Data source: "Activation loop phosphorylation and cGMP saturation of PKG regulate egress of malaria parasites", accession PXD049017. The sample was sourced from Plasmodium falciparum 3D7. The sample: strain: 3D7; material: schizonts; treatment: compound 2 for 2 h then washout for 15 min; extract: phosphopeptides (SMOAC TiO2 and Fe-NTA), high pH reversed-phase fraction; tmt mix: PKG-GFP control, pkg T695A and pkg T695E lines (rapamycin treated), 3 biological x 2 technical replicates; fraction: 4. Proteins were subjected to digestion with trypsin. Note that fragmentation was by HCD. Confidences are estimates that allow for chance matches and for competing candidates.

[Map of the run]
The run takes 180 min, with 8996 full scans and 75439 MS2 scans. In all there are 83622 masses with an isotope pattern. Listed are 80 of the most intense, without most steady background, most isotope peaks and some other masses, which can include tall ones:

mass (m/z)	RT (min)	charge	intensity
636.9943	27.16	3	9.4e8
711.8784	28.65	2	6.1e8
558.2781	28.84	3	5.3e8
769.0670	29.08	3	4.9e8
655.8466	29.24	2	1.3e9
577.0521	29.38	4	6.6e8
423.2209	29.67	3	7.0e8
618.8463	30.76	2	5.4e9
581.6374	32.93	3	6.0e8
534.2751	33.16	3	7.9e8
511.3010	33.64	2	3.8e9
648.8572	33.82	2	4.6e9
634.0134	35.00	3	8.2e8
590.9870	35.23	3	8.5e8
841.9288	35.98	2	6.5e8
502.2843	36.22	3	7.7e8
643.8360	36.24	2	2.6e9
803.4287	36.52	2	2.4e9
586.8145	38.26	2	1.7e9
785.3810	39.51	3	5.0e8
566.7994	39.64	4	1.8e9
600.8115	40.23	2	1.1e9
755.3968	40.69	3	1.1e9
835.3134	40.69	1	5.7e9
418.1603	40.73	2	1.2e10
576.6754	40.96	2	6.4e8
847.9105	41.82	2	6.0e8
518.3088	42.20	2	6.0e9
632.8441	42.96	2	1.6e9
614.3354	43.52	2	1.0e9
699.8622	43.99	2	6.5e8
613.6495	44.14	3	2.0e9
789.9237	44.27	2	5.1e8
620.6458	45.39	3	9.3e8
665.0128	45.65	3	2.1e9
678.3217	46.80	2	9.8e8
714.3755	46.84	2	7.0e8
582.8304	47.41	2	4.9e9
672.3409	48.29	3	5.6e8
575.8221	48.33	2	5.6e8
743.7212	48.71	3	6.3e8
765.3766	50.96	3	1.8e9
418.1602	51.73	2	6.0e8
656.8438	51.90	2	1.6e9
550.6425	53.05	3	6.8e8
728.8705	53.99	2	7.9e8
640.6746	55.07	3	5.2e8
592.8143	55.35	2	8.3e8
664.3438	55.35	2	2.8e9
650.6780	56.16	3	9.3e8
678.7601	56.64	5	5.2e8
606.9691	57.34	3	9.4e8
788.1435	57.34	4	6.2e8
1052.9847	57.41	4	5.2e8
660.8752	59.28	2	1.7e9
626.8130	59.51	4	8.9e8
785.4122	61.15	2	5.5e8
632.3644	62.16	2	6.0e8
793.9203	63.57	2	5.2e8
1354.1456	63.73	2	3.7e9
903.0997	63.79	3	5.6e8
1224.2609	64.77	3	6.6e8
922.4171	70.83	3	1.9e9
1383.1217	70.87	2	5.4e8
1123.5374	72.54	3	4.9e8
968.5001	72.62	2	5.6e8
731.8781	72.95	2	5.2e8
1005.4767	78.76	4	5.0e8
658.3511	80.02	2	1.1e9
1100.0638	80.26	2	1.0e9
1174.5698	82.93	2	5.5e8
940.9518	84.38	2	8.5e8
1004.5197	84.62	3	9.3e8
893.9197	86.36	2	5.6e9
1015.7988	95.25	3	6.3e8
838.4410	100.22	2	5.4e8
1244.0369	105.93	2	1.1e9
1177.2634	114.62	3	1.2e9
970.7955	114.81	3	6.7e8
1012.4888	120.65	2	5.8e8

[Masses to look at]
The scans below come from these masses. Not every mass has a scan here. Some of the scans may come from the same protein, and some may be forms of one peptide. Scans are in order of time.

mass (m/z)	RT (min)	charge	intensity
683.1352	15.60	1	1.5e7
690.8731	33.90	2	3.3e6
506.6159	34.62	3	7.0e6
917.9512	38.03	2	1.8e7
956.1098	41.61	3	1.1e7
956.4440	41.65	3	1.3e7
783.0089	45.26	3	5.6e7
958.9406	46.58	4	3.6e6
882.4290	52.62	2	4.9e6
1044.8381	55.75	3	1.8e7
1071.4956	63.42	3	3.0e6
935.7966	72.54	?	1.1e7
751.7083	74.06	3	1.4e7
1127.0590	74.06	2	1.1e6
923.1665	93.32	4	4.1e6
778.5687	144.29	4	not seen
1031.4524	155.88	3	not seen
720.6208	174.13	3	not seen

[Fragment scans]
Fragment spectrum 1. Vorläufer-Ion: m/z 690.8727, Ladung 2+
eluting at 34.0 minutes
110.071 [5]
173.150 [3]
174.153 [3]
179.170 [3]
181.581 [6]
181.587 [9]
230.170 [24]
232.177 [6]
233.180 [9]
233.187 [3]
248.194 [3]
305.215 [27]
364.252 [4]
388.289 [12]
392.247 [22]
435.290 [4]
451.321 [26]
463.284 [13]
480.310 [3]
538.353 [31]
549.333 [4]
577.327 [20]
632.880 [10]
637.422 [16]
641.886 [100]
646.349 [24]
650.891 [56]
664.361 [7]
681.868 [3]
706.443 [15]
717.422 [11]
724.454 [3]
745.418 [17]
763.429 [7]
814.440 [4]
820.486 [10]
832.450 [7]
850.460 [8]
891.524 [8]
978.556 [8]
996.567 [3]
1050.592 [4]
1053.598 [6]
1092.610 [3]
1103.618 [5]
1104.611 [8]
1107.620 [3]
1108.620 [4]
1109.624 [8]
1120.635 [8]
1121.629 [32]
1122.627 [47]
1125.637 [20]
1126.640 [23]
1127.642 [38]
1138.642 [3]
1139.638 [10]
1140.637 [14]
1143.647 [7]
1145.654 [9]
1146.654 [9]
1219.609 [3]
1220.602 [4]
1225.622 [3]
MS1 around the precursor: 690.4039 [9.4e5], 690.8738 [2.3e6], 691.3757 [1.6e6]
Peptide matches:
1) [+304.2071]-SANS[+79.9663]VSK[+304.2071]: 0.95
From: TFIIS N-terminal domain-containing protein (PF3D7_0905800, Q8I391)
Annotated peaks:
110.071 [5] = none
173.150 [3] = none
174.153 [3] = none
179.170 [3] = none
181.581 [6] = none
181.587 [9] = none
230.170 [24] = none
232.177 [6] = none
233.180 [9] = none
233.187 [3] = none
248.194 [3] = none
305.215 [27] = tag ion
364.252 [4] = a1
388.289 [12] = none
392.247 [22] = b1
435.290 [4] = a2
451.321 [26] = y1
463.284 [13] = b2
480.310 [3] = none
538.353 [31] = y2
549.333 [4] = a3
577.327 [20] = b3
632.880 [10] = none
637.422 [16] = y3
641.886 [100] = precursor-H3PO4++
646.349 [24] = b4-H3PO4
650.891 [56] = none
664.361 [7] = none
681.868 [3] = precursor-H2O++
706.443 [15] = y4-H3PO4
717.422 [11] = none
724.454 [3] = none
745.418 [17] = b5-H3PO4
763.429 [7] = none
814.440 [4] = none
820.486 [10] = y5-H3PO4
832.450 [7] = b6-H3PO4
850.460 [8] = none
891.524 [8] = y6-H3PO4
978.556 [8] = none
996.567 [3] = none
1050.592 [4] = none
1053.598 [6] = none
1092.610 [3] = none
1103.618 [5] = none
1104.611 [8] = none
1107.620 [3] = none
1108.620 [4] = none
1109.624 [8] = none
1120.635 [8] = none
1121.629 [32] = none
1122.627 [47] = none
1125.637 [20] = none
1126.640 [23] = none
1127.642 [38] = none
1138.642 [3] = none
1139.638 [10] = none
1140.637 [14] = none
1143.647 [7] = none
1145.654 [9] = none
1146.654 [9] = none
1219.609 [3] = none
1220.602 [4] = none
1225.622 [3] = none

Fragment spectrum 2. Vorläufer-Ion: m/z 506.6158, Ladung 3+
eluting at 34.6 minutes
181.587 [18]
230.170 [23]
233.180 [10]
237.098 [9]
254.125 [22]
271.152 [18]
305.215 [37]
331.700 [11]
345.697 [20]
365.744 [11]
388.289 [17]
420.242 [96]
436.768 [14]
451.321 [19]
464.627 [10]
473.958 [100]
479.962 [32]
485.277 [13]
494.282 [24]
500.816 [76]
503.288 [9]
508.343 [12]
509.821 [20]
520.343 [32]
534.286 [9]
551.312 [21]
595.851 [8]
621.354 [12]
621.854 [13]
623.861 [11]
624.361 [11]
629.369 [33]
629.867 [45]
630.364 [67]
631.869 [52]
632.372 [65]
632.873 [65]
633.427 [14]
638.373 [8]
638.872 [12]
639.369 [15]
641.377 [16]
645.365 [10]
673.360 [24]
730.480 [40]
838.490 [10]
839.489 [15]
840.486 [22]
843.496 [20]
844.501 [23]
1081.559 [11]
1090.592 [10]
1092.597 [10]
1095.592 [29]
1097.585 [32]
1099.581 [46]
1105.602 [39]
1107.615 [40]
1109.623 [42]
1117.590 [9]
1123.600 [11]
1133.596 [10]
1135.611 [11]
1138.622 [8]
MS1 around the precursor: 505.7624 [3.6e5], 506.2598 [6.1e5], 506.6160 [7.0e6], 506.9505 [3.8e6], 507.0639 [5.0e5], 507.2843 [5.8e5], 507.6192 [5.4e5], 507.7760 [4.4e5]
Peptide matches:
1) [+304.2071]-DNRPLS[+79.9663]K[+304.2071]: 0.99
From: Uncharacterized protein (PF3D7_1313500, Q8IEH8)
Annotated peaks:
181.587 [18] = none
230.170 [23] = none
233.180 [10] = none
237.098 [9] = none
254.125 [22] = none
271.152 [18] = none
305.215 [37] = tag ion
331.700 [11] = none
345.697 [20] = b3++
365.744 [11] = y4-H3PO4++
388.289 [17] = none
420.242 [96] = b1
436.768 [14] = none
451.321 [19] = y1
464.627 [10] = none
473.958 [100] = precursor-H3PO4+++
479.962 [32] = none
485.277 [13] = b6-H3PO4++
494.282 [24] = none
500.816 [76] = y6-H3PO4++
503.288 [9] = none
508.343 [12] = none
509.821 [20] = none
520.343 [32] = y2-H3PO4
534.286 [9] = b2
551.312 [21] = none
595.851 [8] = none
621.354 [12] = none
621.854 [13] = none
623.861 [11] = none
624.361 [11] = none
629.369 [33] = none
629.867 [45] = none
630.364 [67] = none
631.869 [52] = none
632.372 [65] = none
632.873 [65] = none
633.427 [14] = y3-H3PO4
638.373 [8] = none
638.872 [12] = none
639.369 [15] = none
641.377 [16] = none
645.365 [10] = none
673.360 [24] = b3-NH3
730.480 [40] = y4-H3PO4
838.490 [10] = none
839.489 [15] = none
840.486 [22] = none
843.496 [20] = none
844.501 [23] = none
1081.559 [11] = y6-NH3
1090.592 [10] = none
1092.597 [10] = none
1095.592 [29] = none
1097.585 [32] = none
1099.581 [46] = none
1105.602 [39] = none
1107.615 [40] = none
1109.623 [42] = none
1117.590 [9] = none
1123.600 [11] = none
1133.596 [10] = none
1135.611 [11] = none
1138.622 [8] = none

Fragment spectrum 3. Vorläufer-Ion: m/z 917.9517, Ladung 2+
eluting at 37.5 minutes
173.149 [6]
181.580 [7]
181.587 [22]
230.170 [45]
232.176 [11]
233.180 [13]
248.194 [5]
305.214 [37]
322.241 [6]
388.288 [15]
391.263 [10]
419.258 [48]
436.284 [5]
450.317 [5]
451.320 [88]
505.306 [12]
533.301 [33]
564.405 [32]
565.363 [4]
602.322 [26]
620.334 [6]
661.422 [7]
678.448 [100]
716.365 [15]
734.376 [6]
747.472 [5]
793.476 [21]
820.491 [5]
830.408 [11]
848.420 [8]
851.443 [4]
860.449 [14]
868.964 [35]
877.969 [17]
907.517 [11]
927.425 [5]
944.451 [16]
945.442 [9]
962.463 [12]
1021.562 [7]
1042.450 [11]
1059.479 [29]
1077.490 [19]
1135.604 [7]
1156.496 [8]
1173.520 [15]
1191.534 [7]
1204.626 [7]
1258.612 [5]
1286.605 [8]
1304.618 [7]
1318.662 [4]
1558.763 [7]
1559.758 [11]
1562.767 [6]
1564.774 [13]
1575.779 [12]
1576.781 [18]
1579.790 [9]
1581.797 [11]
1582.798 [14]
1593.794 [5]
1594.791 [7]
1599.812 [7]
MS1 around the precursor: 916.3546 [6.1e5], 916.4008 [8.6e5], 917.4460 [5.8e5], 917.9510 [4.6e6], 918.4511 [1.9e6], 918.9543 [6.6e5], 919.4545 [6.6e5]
Peptide matches:
1) [+304.2071]-NS[+79.9663]NNNNNDIK[+304.2071]: 0.55
2) [+304.2071]-NS[+79.9663]NNNNDNIK[+304.2071]: 0.25
3) [+304.2071]-NNS[+79.9663]NNNNDIK[+304.2071]: 0.20
These differ by one swap of neighbours.
From: Uncharacterized protein (PF3D7_1313500, Q8IEH8), if the peptide is right
Annotated peaks under the best match:
173.149 [6] = none
181.580 [7] = none
181.587 [22] = none
230.170 [45] = none
232.176 [11] = none
233.180 [13] = none
248.194 [5] = none
305.214 [37] = tag ion
322.241 [6] = none
388.288 [15] = none
391.263 [10] = a1
419.258 [48] = b1
436.284 [5] = none
450.317 [5] = none
451.320 [88] = y1
505.306 [12] = none
533.301 [33] = none
564.405 [32] = y2
565.363 [4] = none
602.322 [26] = b3-H3PO4
620.334 [6] = none
661.422 [7] = y3-H2O
678.448 [100] = none
716.365 [15] = b4-H3PO4
734.376 [6] = none
747.472 [5] = none
793.476 [21] = y4
820.491 [5] = none
830.408 [11] = b5-H3PO4
848.420 [8] = none
851.443 [4] = none
860.449 [14] = none
868.964 [35] = precursor-H3PO4++
877.969 [17] = none
907.517 [11] = y5
927.425 [5] = none
944.451 [16] = b6-H3PO4
945.442 [9] = none
962.463 [12] = none
1021.562 [7] = y6
1042.450 [11] = none
1059.479 [29] = none
1077.490 [19] = none
1135.604 [7] = y7
1156.496 [8] = none
1173.520 [15] = b8-H3PO4
1191.534 [7] = none
1204.626 [7] = none
1258.612 [5] = none
1286.605 [8] = b9-H3PO4
1304.618 [7] = none
1318.662 [4] = y9-H3PO4
1558.763 [7] = none
1559.758 [11] = none
1562.767 [6] = none
1564.774 [13] = none
1575.779 [12] = none
1576.781 [18] = none
1579.790 [9] = none
1581.797 [11] = none
1582.798 [14] = none
1593.794 [5] = none
1594.791 [7] = none
1599.812 [7] = none

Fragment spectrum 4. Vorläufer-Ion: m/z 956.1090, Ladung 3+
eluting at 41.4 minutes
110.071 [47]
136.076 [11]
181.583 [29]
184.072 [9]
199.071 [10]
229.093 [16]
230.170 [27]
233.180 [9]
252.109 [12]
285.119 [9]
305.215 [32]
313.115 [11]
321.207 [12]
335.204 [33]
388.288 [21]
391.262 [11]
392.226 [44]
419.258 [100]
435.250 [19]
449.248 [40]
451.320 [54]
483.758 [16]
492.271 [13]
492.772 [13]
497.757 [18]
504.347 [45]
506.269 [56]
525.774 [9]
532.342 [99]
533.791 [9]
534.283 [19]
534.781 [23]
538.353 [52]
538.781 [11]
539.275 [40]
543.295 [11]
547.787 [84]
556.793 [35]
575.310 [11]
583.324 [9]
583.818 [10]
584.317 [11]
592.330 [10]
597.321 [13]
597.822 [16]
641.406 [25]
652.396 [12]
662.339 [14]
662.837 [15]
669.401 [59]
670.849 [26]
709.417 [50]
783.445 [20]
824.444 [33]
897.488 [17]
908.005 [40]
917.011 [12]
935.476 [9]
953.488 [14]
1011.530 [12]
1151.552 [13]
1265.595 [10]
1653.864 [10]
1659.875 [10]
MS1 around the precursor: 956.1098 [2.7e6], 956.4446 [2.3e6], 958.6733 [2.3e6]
Peptide matches:
1) [+304.2071]-NIHNNNTVEYNS[+79.9663]EEDGNSK[+304.2071]: 0.90
From: Uncharacterized protein (PF3D7_1313500, Q8IEH8)
Annotated peaks:
110.071 [47] = H immonium
136.076 [11] = Y immonium
181.583 [29] = none
184.072 [9] = none
199.071 [10] = none
229.093 [16] = int(NN)
230.170 [27] = none
233.180 [9] = none
252.109 [12] = int(HN)
285.119 [9] = none
305.215 [32] = tag ion
313.115 [11] = none
321.207 [12] = none
335.204 [33] = b3++
388.288 [21] = none
391.262 [11] = a1
392.226 [44] = b4++
419.258 [100] = b1
435.250 [19] = none
449.248 [40] = b5++
451.320 [54] = y1
483.758 [16] = none
492.271 [13] = none
492.772 [13] = none
497.757 [18] = b6-NH3++
504.347 [45] = a2
506.269 [56] = b6++
525.774 [9] = none
532.342 [99] = b2
533.791 [9] = none
534.283 [19] = none
534.781 [23] = none
538.353 [52] = y2
538.781 [11] = none
539.275 [40] = none
543.295 [11] = none
547.787 [84] = b7-H2O++
556.793 [35] = b7++
575.310 [11] = none
583.324 [9] = none
583.818 [10] = none
584.317 [11] = none
592.330 [10] = none
597.321 [13] = b8-H2O++
597.822 [16] = b8-H2O++ isotope
641.406 [25] = a3
652.396 [12] = y3
662.339 [14] = b9-NH3++
662.837 [15] = b9-NH3++ isotope
669.401 [59] = b3
670.849 [26] = b9++
709.417 [50] = y4
783.445 [20] = b4
824.444 [33] = y5
897.488 [17] = b5
908.005 [40] = none
917.011 [12] = none
935.476 [9] = y6-H2O
953.488 [14] = y6
1011.530 [12] = b6
1151.552 [13] = y8-H3PO4
1265.595 [10] = y9-H3PO4
1653.864 [10] = none
1659.875 [10] = none

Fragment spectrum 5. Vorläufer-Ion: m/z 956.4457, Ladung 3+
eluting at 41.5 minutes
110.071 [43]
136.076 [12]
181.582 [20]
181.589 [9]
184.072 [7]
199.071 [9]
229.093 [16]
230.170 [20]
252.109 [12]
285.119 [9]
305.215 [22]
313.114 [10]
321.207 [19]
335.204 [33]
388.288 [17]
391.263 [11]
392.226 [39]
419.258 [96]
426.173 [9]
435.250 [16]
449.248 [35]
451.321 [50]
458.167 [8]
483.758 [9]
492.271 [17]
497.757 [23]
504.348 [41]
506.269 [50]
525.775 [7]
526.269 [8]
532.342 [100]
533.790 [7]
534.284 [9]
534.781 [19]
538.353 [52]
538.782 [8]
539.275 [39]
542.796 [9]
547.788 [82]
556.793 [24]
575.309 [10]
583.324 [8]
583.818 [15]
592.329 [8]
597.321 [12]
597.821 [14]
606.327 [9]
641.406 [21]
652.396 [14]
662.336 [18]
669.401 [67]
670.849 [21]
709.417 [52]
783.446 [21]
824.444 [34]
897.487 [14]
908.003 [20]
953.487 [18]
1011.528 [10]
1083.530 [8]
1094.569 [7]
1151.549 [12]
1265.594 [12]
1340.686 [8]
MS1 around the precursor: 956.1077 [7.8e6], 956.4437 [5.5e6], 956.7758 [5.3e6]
Peptide matches:
1) [+304.2071]-NIHNNNTVEYNS[+79.9663]EEDGNSK[+304.2071] isolated at M+1: 0.95
From: Uncharacterized protein (PF3D7_1313500, Q8IEH8)
Annotated peaks:
110.071 [43] = H immonium
136.076 [12] = Y immonium
181.582 [20] = none
181.589 [9] = none
184.072 [7] = none
199.071 [9] = none
229.093 [16] = int(NN)
230.170 [20] = none
252.109 [12] = int(HN)
285.119 [9] = none
305.215 [22] = tag ion
313.114 [10] = none
321.207 [19] = none
335.204 [33] = b3++
388.288 [17] = none
391.263 [11] = a1
392.226 [39] = b4++
419.258 [96] = b1
426.173 [9] = none
435.250 [16] = none
449.248 [35] = b5++
451.321 [50] = y1
458.167 [8] = none
483.758 [9] = none
492.271 [17] = none
497.757 [23] = b6-NH3++
504.348 [41] = a2
506.269 [50] = b6++
525.775 [7] = none
526.269 [8] = none
532.342 [100] = b2
533.790 [7] = none
534.284 [9] = none
534.781 [19] = none
538.353 [52] = y2
538.782 [8] = none
539.275 [39] = none
542.796 [9] = none
547.788 [82] = b7-H2O++
556.793 [24] = b7++
575.309 [10] = none
583.324 [8] = none
583.818 [15] = none
592.329 [8] = none
597.321 [12] = b8-H2O++
597.821 [14] = b8-H2O++ isotope
606.327 [9] = b8++
641.406 [21] = a3
652.396 [14] = y3
662.336 [18] = b9-NH3++
669.401 [67] = b3
670.849 [21] = b9++
709.417 [52] = y4
783.446 [21] = b4
824.444 [34] = y5
897.487 [14] = b5
908.003 [20] = none
953.487 [18] = y6
1011.528 [10] = b6
1083.530 [8] = none
1094.569 [7] = b7-H2O
1151.549 [12] = y8-H3PO4
1265.594 [12] = y9-H3PO4
1340.686 [8] = b9

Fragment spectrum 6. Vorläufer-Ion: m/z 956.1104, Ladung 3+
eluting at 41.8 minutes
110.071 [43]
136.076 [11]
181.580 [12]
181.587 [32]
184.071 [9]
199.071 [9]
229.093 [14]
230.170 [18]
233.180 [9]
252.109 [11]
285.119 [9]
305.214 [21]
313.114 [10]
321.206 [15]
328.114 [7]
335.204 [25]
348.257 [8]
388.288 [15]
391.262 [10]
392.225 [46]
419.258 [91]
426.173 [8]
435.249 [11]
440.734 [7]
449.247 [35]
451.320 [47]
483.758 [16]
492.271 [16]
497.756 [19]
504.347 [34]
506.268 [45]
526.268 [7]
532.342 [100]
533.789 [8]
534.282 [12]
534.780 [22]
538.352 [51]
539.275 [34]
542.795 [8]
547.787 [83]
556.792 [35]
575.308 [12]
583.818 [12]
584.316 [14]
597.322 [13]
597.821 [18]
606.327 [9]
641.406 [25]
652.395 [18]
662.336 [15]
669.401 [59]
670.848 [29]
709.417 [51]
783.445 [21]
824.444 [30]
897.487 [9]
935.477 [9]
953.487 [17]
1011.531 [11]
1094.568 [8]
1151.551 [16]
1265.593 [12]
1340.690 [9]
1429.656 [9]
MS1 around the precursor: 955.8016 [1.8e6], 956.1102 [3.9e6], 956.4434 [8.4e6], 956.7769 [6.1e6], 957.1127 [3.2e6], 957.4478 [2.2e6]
Same precursor as scan 4 and at about the same time. The peaks in common include that scan's b7++, b9++, y1, y2, y3, y4, y5 and y6.
Peptide matches:
1) [+304.2071]-NIHNNNTVEYNS[+79.9663]EEDGNSK[+304.2071]: 0.98
From: Uncharacterized protein (PF3D7_1313500, Q8IEH8)
Annotated peaks:
110.071 [43] = H immonium
136.076 [11] = Y immonium
181.580 [12] = none
181.587 [32] = none
184.071 [9] = none
199.071 [9] = none
229.093 [14] = int(NN)
230.170 [18] = none
233.180 [9] = none
252.109 [11] = int(HN)
285.119 [9] = none
305.214 [21] = tag ion
313.114 [10] = none
321.206 [15] = none
328.114 [7] = none
335.204 [25] = b3++
348.257 [8] = none
388.288 [15] = none
391.262 [10] = a1
392.225 [46] = b4++
419.258 [91] = b1
426.173 [8] = none
435.249 [11] = none
440.734 [7] = b5-NH3++
449.247 [35] = b5++
451.320 [47] = y1
483.758 [16] = none
492.271 [16] = none
497.756 [19] = b6-NH3++
504.347 [34] = a2
506.268 [45] = b6++
526.268 [7] = none
532.342 [100] = b2
533.789 [8] = none
534.282 [12] = none
534.780 [22] = none
538.352 [51] = y2
539.275 [34] = none
542.795 [8] = none
547.787 [83] = b7-H2O++
556.792 [35] = b7++
575.308 [12] = none
583.818 [12] = none
584.316 [14] = none
597.322 [13] = b8-H2O++
597.821 [18] = b8-H2O++ isotope
606.327 [9] = b8++
641.406 [25] = a3
652.395 [18] = y3
662.336 [15] = b9-NH3++
669.401 [59] = b3
670.848 [29] = b9++
709.417 [51] = y4
783.445 [21] = b4
824.444 [30] = y5
897.487 [9] = b5
935.477 [9] = y6-H2O
953.487 [17] = y6
1011.531 [11] = b6
1094.568 [8] = b7-H2O
1151.551 [16] = y8-H3PO4
1265.593 [12] = y9-H3PO4
1340.690 [9] = b9
1429.656 [9] = none

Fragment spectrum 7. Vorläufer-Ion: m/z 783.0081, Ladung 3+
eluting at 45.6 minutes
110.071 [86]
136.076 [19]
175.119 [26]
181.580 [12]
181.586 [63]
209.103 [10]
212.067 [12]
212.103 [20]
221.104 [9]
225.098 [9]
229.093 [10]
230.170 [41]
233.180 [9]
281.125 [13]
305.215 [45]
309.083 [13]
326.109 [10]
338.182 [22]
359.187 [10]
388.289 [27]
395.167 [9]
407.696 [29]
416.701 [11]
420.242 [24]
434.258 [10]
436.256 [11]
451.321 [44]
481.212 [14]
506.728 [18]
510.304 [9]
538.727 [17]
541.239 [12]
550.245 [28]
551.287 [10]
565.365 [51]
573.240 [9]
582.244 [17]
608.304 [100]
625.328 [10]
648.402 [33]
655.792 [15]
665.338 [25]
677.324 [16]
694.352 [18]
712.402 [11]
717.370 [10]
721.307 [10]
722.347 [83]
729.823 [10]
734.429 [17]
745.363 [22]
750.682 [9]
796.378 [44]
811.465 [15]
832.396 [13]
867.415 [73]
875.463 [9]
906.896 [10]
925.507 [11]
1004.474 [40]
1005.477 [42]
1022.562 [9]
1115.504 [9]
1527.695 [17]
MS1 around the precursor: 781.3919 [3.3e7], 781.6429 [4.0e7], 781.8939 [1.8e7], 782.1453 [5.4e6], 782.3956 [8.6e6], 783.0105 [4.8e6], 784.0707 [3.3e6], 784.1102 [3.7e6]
Peptide matches:
1) [+304.2071]-MGDHS[+79.9663]M[+15.9949]DSPNYM[+15.9949]NK[+304.2071]: 0.65
2) [+304.2071]-MGDHSM[+15.9949]DS[+79.9663]PNYM[+15.9949]NK[+304.2071]: 0.35
Positional isomers that this scan does not fully resolve.
From: TFIIS N-terminal domain-containing protein (PF3D7_0905800, Q8I391)
Annotated peaks under the best match:
110.071 [86] = H immonium
136.076 [19] = Y immonium
175.119 [26] = none
181.580 [12] = none
181.586 [63] = none
209.103 [10] = none
212.067 [12] = none
212.103 [20] = none
221.104 [9] = none
225.098 [9] = none
229.093 [10] = none
230.170 [41] = none
233.180 [9] = none
281.125 [13] = none
305.215 [45] = tag ion
309.083 [13] = none
326.109 [10] = none
338.182 [22] = none
359.187 [10] = none
388.289 [27] = none
395.167 [9] = none
407.696 [29] = b5-H3PO4++
416.701 [11] = none
420.242 [24] = none
434.258 [10] = none
436.256 [11] = b1
451.321 [44] = y1
481.212 [14] = b6-H3PO4++
506.728 [18] = none
510.304 [9] = none
538.727 [17] = b7-H3PO4++
541.239 [12] = none
550.245 [28] = none
551.287 [10] = none
565.365 [51] = y2
573.240 [9] = none
582.244 [17] = b8-H3PO4++
608.304 [100] = b3
625.328 [10] = none
648.402 [33] = y3-CH4SO
655.792 [15] = none
665.338 [25] = none
677.324 [16] = none
694.352 [18] = none
712.402 [11] = y3
717.370 [10] = a4
721.307 [10] = none
722.347 [83] = none
729.823 [10] = none
734.429 [17] = none
745.363 [22] = b4
750.682 [9] = none
796.378 [44] = none
811.465 [15] = y4-CH4SO
832.396 [13] = none
867.415 [73] = none
875.463 [9] = y4
906.896 [10] = none
925.507 [11] = y5-CH4SO
1004.474 [40] = none
1005.477 [42] = none
1022.562 [9] = y6-CH4SO
1115.504 [9] = none
1527.695 [17] = none

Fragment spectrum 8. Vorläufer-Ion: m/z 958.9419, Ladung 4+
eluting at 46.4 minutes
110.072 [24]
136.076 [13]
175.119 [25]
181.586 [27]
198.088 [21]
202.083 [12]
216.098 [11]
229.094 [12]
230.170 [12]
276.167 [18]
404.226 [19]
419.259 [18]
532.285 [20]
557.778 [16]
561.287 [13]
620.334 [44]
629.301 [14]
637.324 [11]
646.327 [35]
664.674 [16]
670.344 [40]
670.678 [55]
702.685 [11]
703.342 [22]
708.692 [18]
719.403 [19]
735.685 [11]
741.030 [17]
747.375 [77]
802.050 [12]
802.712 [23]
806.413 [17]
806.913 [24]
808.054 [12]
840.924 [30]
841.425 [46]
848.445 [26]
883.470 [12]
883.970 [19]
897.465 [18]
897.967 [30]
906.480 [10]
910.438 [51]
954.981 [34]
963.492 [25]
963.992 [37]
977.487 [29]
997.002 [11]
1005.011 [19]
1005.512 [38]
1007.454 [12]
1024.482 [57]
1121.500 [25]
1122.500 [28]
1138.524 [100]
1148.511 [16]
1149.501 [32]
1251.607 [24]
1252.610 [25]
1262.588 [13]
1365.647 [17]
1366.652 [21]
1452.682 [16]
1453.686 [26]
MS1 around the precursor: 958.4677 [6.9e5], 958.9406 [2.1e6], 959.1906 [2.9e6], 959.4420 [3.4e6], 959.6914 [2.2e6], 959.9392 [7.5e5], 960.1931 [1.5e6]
Peptide matches: no reliable match

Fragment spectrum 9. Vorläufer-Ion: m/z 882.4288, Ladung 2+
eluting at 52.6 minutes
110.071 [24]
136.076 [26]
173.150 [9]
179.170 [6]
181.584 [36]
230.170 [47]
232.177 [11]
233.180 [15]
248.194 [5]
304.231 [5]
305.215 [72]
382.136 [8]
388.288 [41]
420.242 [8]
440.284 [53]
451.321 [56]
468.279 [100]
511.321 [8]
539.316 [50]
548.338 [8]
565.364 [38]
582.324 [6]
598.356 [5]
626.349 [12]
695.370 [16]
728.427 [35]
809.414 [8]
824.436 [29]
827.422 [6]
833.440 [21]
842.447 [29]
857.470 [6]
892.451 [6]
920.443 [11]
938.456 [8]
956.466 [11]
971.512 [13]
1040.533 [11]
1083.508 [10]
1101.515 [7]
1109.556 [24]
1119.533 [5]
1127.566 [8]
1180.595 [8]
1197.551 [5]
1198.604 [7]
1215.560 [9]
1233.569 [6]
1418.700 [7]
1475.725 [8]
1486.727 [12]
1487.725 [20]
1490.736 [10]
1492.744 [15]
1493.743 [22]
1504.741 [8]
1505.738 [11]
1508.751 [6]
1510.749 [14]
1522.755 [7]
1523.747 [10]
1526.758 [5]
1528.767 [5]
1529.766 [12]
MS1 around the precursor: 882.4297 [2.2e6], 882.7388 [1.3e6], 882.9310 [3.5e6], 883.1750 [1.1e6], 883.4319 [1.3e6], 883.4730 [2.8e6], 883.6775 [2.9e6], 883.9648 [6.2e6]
Peptide matches:
1) [+304.2071]-YASS[+79.9663]NEYNK[+304.2071]: 0.99
From: histidinol-phosphate transaminase (PF3D7_0405700, Q8I1X1)
Annotated peaks:
110.071 [24] = none
136.076 [26] = Y immonium
173.150 [9] = none
179.170 [6] = none
181.584 [36] = none
230.170 [47] = none
232.177 [11] = none
233.180 [15] = none
248.194 [5] = none
304.231 [5] = none
305.215 [72] = tag ion
382.136 [8] = none
388.288 [41] = none
420.242 [8] = none
440.284 [53] = a1
451.321 [56] = y1
468.279 [100] = b1
511.321 [8] = a2
539.316 [50] = b2
548.338 [8] = y2-NH3
565.364 [38] = y2
582.324 [6] = none
598.356 [5] = a3
626.349 [12] = b3
695.370 [16] = b4-H3PO4
728.427 [35] = y3
809.414 [8] = b5-H3PO4
824.436 [29] = none
827.422 [6] = none
833.440 [21] = precursor-H3PO4++
842.447 [29] = none
857.470 [6] = y4
892.451 [6] = none
920.443 [11] = none
938.456 [8] = b6-H3PO4
956.466 [11] = none
971.512 [13] = y5
1040.533 [11] = y6-H3PO4
1083.508 [10] = none
1101.515 [7] = b7-H3PO4
1109.556 [24] = none
1119.533 [5] = none
1127.566 [8] = y7-H3PO4
1180.595 [8] = none
1197.551 [5] = none
1198.604 [7] = y8-H3PO4
1215.560 [9] = b8-H3PO4
1233.569 [6] = none
1418.700 [7] = none
1475.725 [8] = none
1486.727 [12] = none
1487.725 [20] = none
1490.736 [10] = none
1492.744 [15] = none
1493.743 [22] = none
1504.741 [8] = none
1505.738 [11] = none
1508.751 [6] = none
1510.749 [14] = none
1522.755 [7] = none
1523.747 [10] = none
1526.758 [5] = none
1528.767 [5] = none
1529.766 [12] = none

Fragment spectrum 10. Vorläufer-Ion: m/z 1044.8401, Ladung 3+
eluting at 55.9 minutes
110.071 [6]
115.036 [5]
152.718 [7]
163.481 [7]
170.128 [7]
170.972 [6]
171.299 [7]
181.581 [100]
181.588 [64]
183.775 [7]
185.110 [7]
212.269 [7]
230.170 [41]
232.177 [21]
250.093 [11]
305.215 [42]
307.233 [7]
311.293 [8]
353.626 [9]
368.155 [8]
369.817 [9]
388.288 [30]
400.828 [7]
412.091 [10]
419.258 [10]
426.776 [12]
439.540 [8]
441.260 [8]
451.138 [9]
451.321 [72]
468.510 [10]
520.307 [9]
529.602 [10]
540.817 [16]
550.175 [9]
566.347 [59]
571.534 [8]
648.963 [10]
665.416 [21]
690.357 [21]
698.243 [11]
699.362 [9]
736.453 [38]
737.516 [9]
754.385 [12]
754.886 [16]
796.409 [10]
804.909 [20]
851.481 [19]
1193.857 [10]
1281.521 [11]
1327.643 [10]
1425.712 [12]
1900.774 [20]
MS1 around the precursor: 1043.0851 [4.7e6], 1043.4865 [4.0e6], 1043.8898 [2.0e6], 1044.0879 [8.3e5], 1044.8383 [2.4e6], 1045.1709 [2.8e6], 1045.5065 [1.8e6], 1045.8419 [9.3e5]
Peptide matches:
1) [+304.2071]-K[+304.2071]DNNS[+79.9663]DDQTVC[+57.0215]SQTDAVDK[+304.2071]: 0.98
From: DEK-C domain-containing protein (PF3D7_1417700, Q8ILR8)
Annotated peaks:
110.071 [6] = none
115.036 [5] = none
152.718 [7] = none
163.481 [7] = none
170.128 [7] = none
170.972 [6] = none
171.299 [7] = none
181.581 [100] = none
181.588 [64] = none
183.775 [7] = none
185.110 [7] = none
212.269 [7] = none
230.170 [41] = none
232.177 [21] = none
250.093 [11] = none
305.215 [42] = tag ion
307.233 [7] = none
311.293 [8] = none
353.626 [9] = none
368.155 [8] = none
369.817 [9] = none
388.288 [30] = none
400.828 [7] = none
412.091 [10] = none
419.258 [10] = none
426.776 [12] = b2++
439.540 [8] = none
441.260 [8] = none
451.138 [9] = none
451.321 [72] = y1
468.510 [10] = none
520.307 [9] = none
529.602 [10] = none
540.817 [16] = b4++
550.175 [9] = none
566.347 [59] = y2
571.534 [8] = none
648.963 [10] = none
665.416 [21] = y3
690.357 [21] = b7-H3PO4++
698.243 [11] = none
699.362 [9] = none
736.453 [38] = y4
737.516 [9] = b1
754.385 [12] = b8-H3PO4++
754.886 [16] = b8-H3PO4++ isotope
796.409 [10] = none
804.909 [20] = b9-H3PO4++
851.481 [19] = y5
1193.857 [10] = none
1281.521 [11] = none
1327.643 [10] = y9
1425.712 [12] = none
1900.774 [20] = none

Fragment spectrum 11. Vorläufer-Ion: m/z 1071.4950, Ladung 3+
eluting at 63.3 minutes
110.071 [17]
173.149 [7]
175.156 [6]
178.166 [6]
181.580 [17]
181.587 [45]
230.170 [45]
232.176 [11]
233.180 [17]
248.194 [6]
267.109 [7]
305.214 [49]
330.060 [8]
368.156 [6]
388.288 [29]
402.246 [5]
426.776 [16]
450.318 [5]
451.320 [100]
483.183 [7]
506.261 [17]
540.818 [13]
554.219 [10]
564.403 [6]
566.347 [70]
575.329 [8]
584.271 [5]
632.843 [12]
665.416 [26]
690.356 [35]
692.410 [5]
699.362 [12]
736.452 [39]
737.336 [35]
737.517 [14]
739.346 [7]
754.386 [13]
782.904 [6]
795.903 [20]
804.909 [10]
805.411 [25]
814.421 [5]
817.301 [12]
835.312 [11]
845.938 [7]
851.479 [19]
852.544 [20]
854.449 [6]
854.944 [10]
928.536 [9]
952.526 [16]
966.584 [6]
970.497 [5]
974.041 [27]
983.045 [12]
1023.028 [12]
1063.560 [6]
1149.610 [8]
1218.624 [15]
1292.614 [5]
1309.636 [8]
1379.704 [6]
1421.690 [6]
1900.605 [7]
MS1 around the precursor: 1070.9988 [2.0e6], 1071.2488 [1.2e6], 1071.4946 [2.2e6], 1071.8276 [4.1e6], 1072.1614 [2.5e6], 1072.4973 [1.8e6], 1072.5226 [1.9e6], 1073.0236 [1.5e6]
Compared with scan 10, the neutral mass is about 79.96 Da heavier. Shared peaks include that scan's b1, b2++, b4++, y1, y2, y3, y4 and y5.
Peptide matches:
1) [+304.2071]-K[+304.2071]DNNS[+79.9663]DDQTVC[+57.0215]S[+79.9663]QTDAVDK[+304.2071]: 0.99
From: DEK-C domain-containing protein (PF3D7_1417700, Q8ILR8)
Annotated peaks:
110.071 [17] = none
173.149 [7] = none
175.156 [6] = none
178.166 [6] = none
181.580 [17] = none
181.587 [45] = none
230.170 [45] = none
232.176 [11] = none
233.180 [17] = none
248.194 [6] = none
267.109 [7] = none
305.214 [49] = tag ion
330.060 [8] = none
368.156 [6] = none
388.288 [29] = none
402.246 [5] = none
426.776 [16] = b2++
450.318 [5] = none
451.320 [100] = y1
483.183 [7] = none
506.261 [17] = none
540.818 [13] = b4++
554.219 [10] = none
564.403 [6] = none
566.347 [70] = y2
575.329 [8] = b5-H3PO4++
584.271 [5] = none
632.843 [12] = b6-H3PO4++
665.416 [26] = y3
690.356 [35] = b7-H3PO4++
692.410 [5] = none
699.362 [12] = none
736.452 [39] = y4
737.336 [35] = none
737.517 [14] = b1
739.346 [7] = b7++
754.386 [13] = b8-H3PO4++
782.904 [6] = none
795.903 [20] = none
804.909 [10] = b9-H3PO4++
805.411 [25] = none
814.421 [5] = none
817.301 [12] = none
835.312 [11] = none
845.938 [7] = none
851.479 [19] = y5
852.544 [20] = b2
854.449 [6] = b10-H3PO4++
854.944 [10] = b10-H3PO4++ isotope
928.536 [9] = none
952.526 [16] = y6
966.584 [6] = b3
970.497 [5] = none
974.041 [27] = none
983.045 [12] = none
1023.028 [12] = none
1063.560 [6] = y7-NH3
1149.610 [8] = y8-H3PO4
1218.624 [15] = none
1292.614 [5] = none
1309.636 [8] = y9-H3PO4
1379.704 [6] = b7-H3PO4
1421.690 [6] = none
1900.605 [7] = none

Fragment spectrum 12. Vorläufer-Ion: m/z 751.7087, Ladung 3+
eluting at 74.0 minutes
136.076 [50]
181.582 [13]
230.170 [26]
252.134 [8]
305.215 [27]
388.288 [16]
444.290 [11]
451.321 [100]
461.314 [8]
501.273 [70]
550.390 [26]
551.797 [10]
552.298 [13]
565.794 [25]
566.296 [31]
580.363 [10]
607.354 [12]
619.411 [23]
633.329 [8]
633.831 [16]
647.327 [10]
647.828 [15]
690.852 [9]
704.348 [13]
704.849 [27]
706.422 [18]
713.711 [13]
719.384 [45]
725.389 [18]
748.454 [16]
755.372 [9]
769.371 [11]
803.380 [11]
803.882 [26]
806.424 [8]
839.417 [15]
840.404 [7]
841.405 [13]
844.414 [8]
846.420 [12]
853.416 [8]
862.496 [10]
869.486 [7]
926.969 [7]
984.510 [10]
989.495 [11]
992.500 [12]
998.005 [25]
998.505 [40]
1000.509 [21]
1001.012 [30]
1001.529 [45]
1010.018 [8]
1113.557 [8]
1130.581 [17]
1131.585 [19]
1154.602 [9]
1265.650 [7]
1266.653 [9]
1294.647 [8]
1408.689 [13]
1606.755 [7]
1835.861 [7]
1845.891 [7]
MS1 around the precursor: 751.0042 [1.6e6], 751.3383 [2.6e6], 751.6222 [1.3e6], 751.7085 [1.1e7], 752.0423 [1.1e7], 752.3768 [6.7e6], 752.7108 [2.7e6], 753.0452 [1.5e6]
Peptide matches:
1) [+304.2071]-RYVYDEYNES[+79.9663]VK[+304.2071]: 0.99
From: histidinol-phosphate transaminase (PF3D7_0405700, Q8I1X1)
Annotated peaks:
136.076 [50] = Y immonium
181.582 [13] = none
230.170 [26] = none
252.134 [8] = none
305.215 [27] = tag ion
388.288 [16] = none
444.290 [11] = none
451.321 [100] = y1
461.314 [8] = b1
501.273 [70] = b5++
550.390 [26] = y2
551.797 [10] = none
552.298 [13] = none
565.794 [25] = b6++
566.296 [31] = b6++ isotope
580.363 [10] = none
607.354 [12] = b2-NH3
619.411 [23] = y3-H3PO4
633.329 [8] = none
633.831 [16] = none
647.327 [10] = b7++
647.828 [15] = b7++ isotope
690.852 [9] = none
704.348 [13] = b8++
704.849 [27] = none
706.422 [18] = b3-NH3
713.711 [13] = none
719.384 [45] = none
725.389 [18] = none
748.454 [16] = y4-H3PO4
755.372 [9] = none
769.371 [11] = none
803.380 [11] = b10-H3PO4++
803.882 [26] = none
806.424 [8] = none
839.417 [15] = none
840.404 [7] = none
841.405 [13] = none
844.414 [8] = none
846.420 [12] = none
853.416 [8] = none
862.496 [10] = y5-H3PO4
869.486 [7] = b4-NH3
926.969 [7] = none
984.510 [10] = b5-NH3
989.495 [11] = none
992.500 [12] = none
998.005 [25] = none
998.505 [40] = none
1000.509 [21] = none
1001.012 [30] = none
1001.529 [45] = none
1010.018 [8] = none
1113.557 [8] = b6-NH3
1130.581 [17] = b6
1131.585 [19] = b6 isotope
1154.602 [9] = y7-H3PO4
1265.650 [7] = none
1266.653 [9] = none
1294.647 [8] = none
1408.689 [13] = none
1606.755 [7] = none
1835.861 [7] = none
1845.891 [7] = none

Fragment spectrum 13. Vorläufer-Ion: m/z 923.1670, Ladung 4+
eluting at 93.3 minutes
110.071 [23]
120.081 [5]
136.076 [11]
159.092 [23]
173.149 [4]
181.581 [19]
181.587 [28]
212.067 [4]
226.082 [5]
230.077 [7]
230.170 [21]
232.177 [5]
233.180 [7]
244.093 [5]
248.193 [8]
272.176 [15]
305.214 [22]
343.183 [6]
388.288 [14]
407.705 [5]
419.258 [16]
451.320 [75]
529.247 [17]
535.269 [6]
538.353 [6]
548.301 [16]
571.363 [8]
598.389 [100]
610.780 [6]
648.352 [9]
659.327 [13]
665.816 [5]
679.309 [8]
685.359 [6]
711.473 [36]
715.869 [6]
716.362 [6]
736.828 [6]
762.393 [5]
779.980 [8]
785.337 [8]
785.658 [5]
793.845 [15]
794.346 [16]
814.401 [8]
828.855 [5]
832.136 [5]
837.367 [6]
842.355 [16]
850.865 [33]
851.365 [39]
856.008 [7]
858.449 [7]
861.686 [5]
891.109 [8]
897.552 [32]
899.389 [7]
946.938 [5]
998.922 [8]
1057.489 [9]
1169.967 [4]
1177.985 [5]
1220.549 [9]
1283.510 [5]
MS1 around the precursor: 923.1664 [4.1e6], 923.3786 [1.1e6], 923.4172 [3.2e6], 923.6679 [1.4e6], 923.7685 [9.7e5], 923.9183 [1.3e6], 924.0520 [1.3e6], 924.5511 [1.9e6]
Peptide matches:
1) [+304.2071]-NEHENEYHNDNPS[+79.9663]EENDNNIWIFK[+304.2071]: 0.99
From: DNA/RNA-binding protein KIN17, putative (PF3D7_1467500, Q8IKG2)
Annotated peaks:
110.071 [23] = H immonium
120.081 [5] = F immonium
136.076 [11] = Y immonium
159.092 [23] = W immonium
173.149 [4] = none
181.581 [19] = none
181.587 [28] = none
212.067 [4] = none
226.082 [5] = int(EN-H2O)
230.077 [7] = int(ND)
230.170 [21] = none
232.177 [5] = none
233.180 [7] = none
244.093 [5] = int(EN)
248.193 [8] = none
272.176 [15] = none
305.214 [22] = tag ion
343.183 [6] = b3++
388.288 [14] = none
407.705 [5] = b4++
419.258 [16] = b1
451.320 [75] = y1
529.247 [17] = b6++
535.269 [6] = none
538.353 [6] = none
548.301 [16] = b2
571.363 [8] = none
598.389 [100] = y2
610.780 [6] = b7++
648.352 [9] = none
659.327 [13] = none
665.816 [5] = none
679.309 [8] = b8++
685.359 [6] = b3
711.473 [36] = y3
715.869 [6] = none
716.362 [6] = none
736.828 [6] = none
762.393 [5] = none
779.980 [8] = none
785.337 [8] = b10-NH3++
785.658 [5] = none
793.845 [15] = b10++
794.346 [16] = b10++ isotope
814.401 [8] = b4
828.855 [5] = none
832.136 [5] = none
837.367 [6] = none
842.355 [16] = b11-NH3++
850.865 [33] = b11++
851.365 [39] = b11++ isotope
856.008 [7] = none
858.449 [7] = none
861.686 [5] = none
891.109 [8] = none
897.552 [32] = y4
899.389 [7] = b12++
946.938 [5] = y12++
998.922 [8] = none
1057.489 [9] = b6
1169.967 [4] = none
1177.985 [5] = none
1220.549 [9] = b7
1283.510 [5] = none

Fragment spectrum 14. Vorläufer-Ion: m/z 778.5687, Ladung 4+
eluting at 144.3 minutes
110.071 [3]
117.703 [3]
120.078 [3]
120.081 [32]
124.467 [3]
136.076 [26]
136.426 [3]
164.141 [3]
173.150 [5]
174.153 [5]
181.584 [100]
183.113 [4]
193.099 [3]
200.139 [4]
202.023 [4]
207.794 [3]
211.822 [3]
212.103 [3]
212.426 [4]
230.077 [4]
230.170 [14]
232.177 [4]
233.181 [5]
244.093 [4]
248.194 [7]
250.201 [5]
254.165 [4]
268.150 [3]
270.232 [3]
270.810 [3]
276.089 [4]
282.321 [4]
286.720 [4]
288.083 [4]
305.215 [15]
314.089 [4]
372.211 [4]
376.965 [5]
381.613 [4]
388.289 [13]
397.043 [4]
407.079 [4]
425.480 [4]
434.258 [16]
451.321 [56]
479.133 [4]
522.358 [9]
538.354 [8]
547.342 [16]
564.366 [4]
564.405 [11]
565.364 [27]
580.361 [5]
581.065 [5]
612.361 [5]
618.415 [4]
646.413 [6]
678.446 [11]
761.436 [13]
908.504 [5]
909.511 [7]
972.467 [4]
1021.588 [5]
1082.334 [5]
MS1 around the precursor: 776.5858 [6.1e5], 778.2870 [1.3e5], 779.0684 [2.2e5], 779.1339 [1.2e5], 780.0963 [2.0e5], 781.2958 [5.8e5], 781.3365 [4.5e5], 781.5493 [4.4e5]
Peptide matches: no confident match

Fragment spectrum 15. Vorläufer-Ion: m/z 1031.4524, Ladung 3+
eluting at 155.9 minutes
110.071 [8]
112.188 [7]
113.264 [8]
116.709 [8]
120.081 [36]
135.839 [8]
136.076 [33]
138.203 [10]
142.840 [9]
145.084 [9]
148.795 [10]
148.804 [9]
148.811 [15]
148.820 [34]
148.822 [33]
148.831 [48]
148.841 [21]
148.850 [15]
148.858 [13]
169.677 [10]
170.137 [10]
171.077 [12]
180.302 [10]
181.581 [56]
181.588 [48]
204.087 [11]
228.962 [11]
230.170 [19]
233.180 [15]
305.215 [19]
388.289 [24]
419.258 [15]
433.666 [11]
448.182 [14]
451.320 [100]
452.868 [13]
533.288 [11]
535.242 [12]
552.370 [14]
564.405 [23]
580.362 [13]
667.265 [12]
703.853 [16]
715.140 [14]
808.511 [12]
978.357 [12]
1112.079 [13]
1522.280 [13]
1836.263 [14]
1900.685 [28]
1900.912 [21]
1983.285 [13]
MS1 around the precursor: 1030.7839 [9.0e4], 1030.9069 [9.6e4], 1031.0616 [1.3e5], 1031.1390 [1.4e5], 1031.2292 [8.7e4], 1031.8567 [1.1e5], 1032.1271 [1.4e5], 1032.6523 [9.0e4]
Peptide matches: no peptide assigned

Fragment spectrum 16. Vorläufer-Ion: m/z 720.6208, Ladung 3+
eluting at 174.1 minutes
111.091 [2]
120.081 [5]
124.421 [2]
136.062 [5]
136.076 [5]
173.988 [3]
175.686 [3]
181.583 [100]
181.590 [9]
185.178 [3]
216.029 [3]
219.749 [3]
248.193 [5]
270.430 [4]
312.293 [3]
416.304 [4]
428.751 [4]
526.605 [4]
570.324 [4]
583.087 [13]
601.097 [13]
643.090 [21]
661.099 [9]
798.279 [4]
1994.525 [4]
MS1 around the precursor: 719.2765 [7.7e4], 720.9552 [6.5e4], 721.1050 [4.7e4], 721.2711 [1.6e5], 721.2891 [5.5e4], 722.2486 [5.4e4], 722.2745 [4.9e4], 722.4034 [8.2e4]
Peptide matches: no confident match

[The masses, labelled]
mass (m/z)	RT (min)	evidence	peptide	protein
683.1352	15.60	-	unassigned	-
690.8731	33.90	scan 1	[+304.2071]-SANS[+79.9663]VSK[+304.2071]	TFIIS N-terminal domain-containing protein (Q8I391)
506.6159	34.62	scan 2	[+304.2071]-DNRPLS[+79.9663]K[+304.2071]	Uncharacterized protein (Q8IEH8)
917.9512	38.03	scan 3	[+304.2071]-NS[+79.9663]NNNNNDIK[+304.2071] (uncertain)	Uncharacterized protein (Q8IEH8), if the peptide is right
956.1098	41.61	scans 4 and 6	[+304.2071]-NIHNNNTVEYNS[+79.9663]EEDGNSK[+304.2071]	Uncharacterized protein (Q8IEH8)
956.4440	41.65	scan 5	[+304.2071]-NIHNNNTVEYNS[+79.9663]EEDGNSK[+304.2071] isolated at M+1	Uncharacterized protein (Q8IEH8)
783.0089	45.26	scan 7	[+304.2071]-MGDHS[+79.9663]M[+15.9949]DSPNYM[+15.9949]NK[+304.2071] (site uncertain)	TFIIS N-terminal domain-containing protein (Q8I391)
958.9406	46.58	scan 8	unassigned	-
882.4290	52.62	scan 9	[+304.2071]-YASS[+79.9663]NEYNK[+304.2071]	histidinol-phosphate transaminase (Q8I1X1)
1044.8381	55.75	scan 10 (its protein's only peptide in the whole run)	[+304.2071]-K[+304.2071]DNNS[+79.9663]DDQTVC[+57.0215]SQTDAVDK[+304.2071]	DEK-C domain-containing protein (Q8ILR8) (rests on one peptide)
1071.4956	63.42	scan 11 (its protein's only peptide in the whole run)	[+304.2071]-K[+304.2071]DNNS[+79.9663]DDQTVC[+57.0215]S[+79.9663]QTDAVDK[+304.2071]	DEK-C domain-containing protein (Q8ILR8) (rests on one peptide)
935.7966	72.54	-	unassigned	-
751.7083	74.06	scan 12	[+304.2071]-RYVYDEYNES[+79.9663]VK[+304.2071]	histidinol-phosphate transaminase (Q8I1X1)
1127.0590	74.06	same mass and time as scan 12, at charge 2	[+304.2071]-RYVYDEYNES[+79.9663]VK[+304.2071]	histidinol-phosphate transaminase (Q8I1X1)
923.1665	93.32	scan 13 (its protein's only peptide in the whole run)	[+304.2071]-NEHENEYHNDNPS[+79.9663]EENDNNIWIFK[+304.2071]	DNA/RNA-binding protein KIN17, putative (Q8IKG2) (rests on one peptide)
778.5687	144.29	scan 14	unassigned	-
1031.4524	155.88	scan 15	unassigned	-
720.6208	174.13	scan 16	unassigned	-

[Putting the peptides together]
- Scans 1 and 7: 2 peptides of TFIIS N-terminal domain-containing protein (PF3D7_0905800, Q8I391). These scans cover residues 513-519 and 672-685 of its 1197 residues.
- Scans 2, 4, 5 and 6: 2 peptides of Uncharacterized protein (PF3D7_1313500, Q8IEH8). These scans cover residues 588-594 and 745-763 of its 1737 residues. Scan 3 may belong here too.
- Scans 9 and 12: 2 peptides of histidinol-phosphate transaminase (PF3D7_0405700, Q8I1X1). These scans cover residues 1183-1194 and 2043-2051 of its 2415 residues.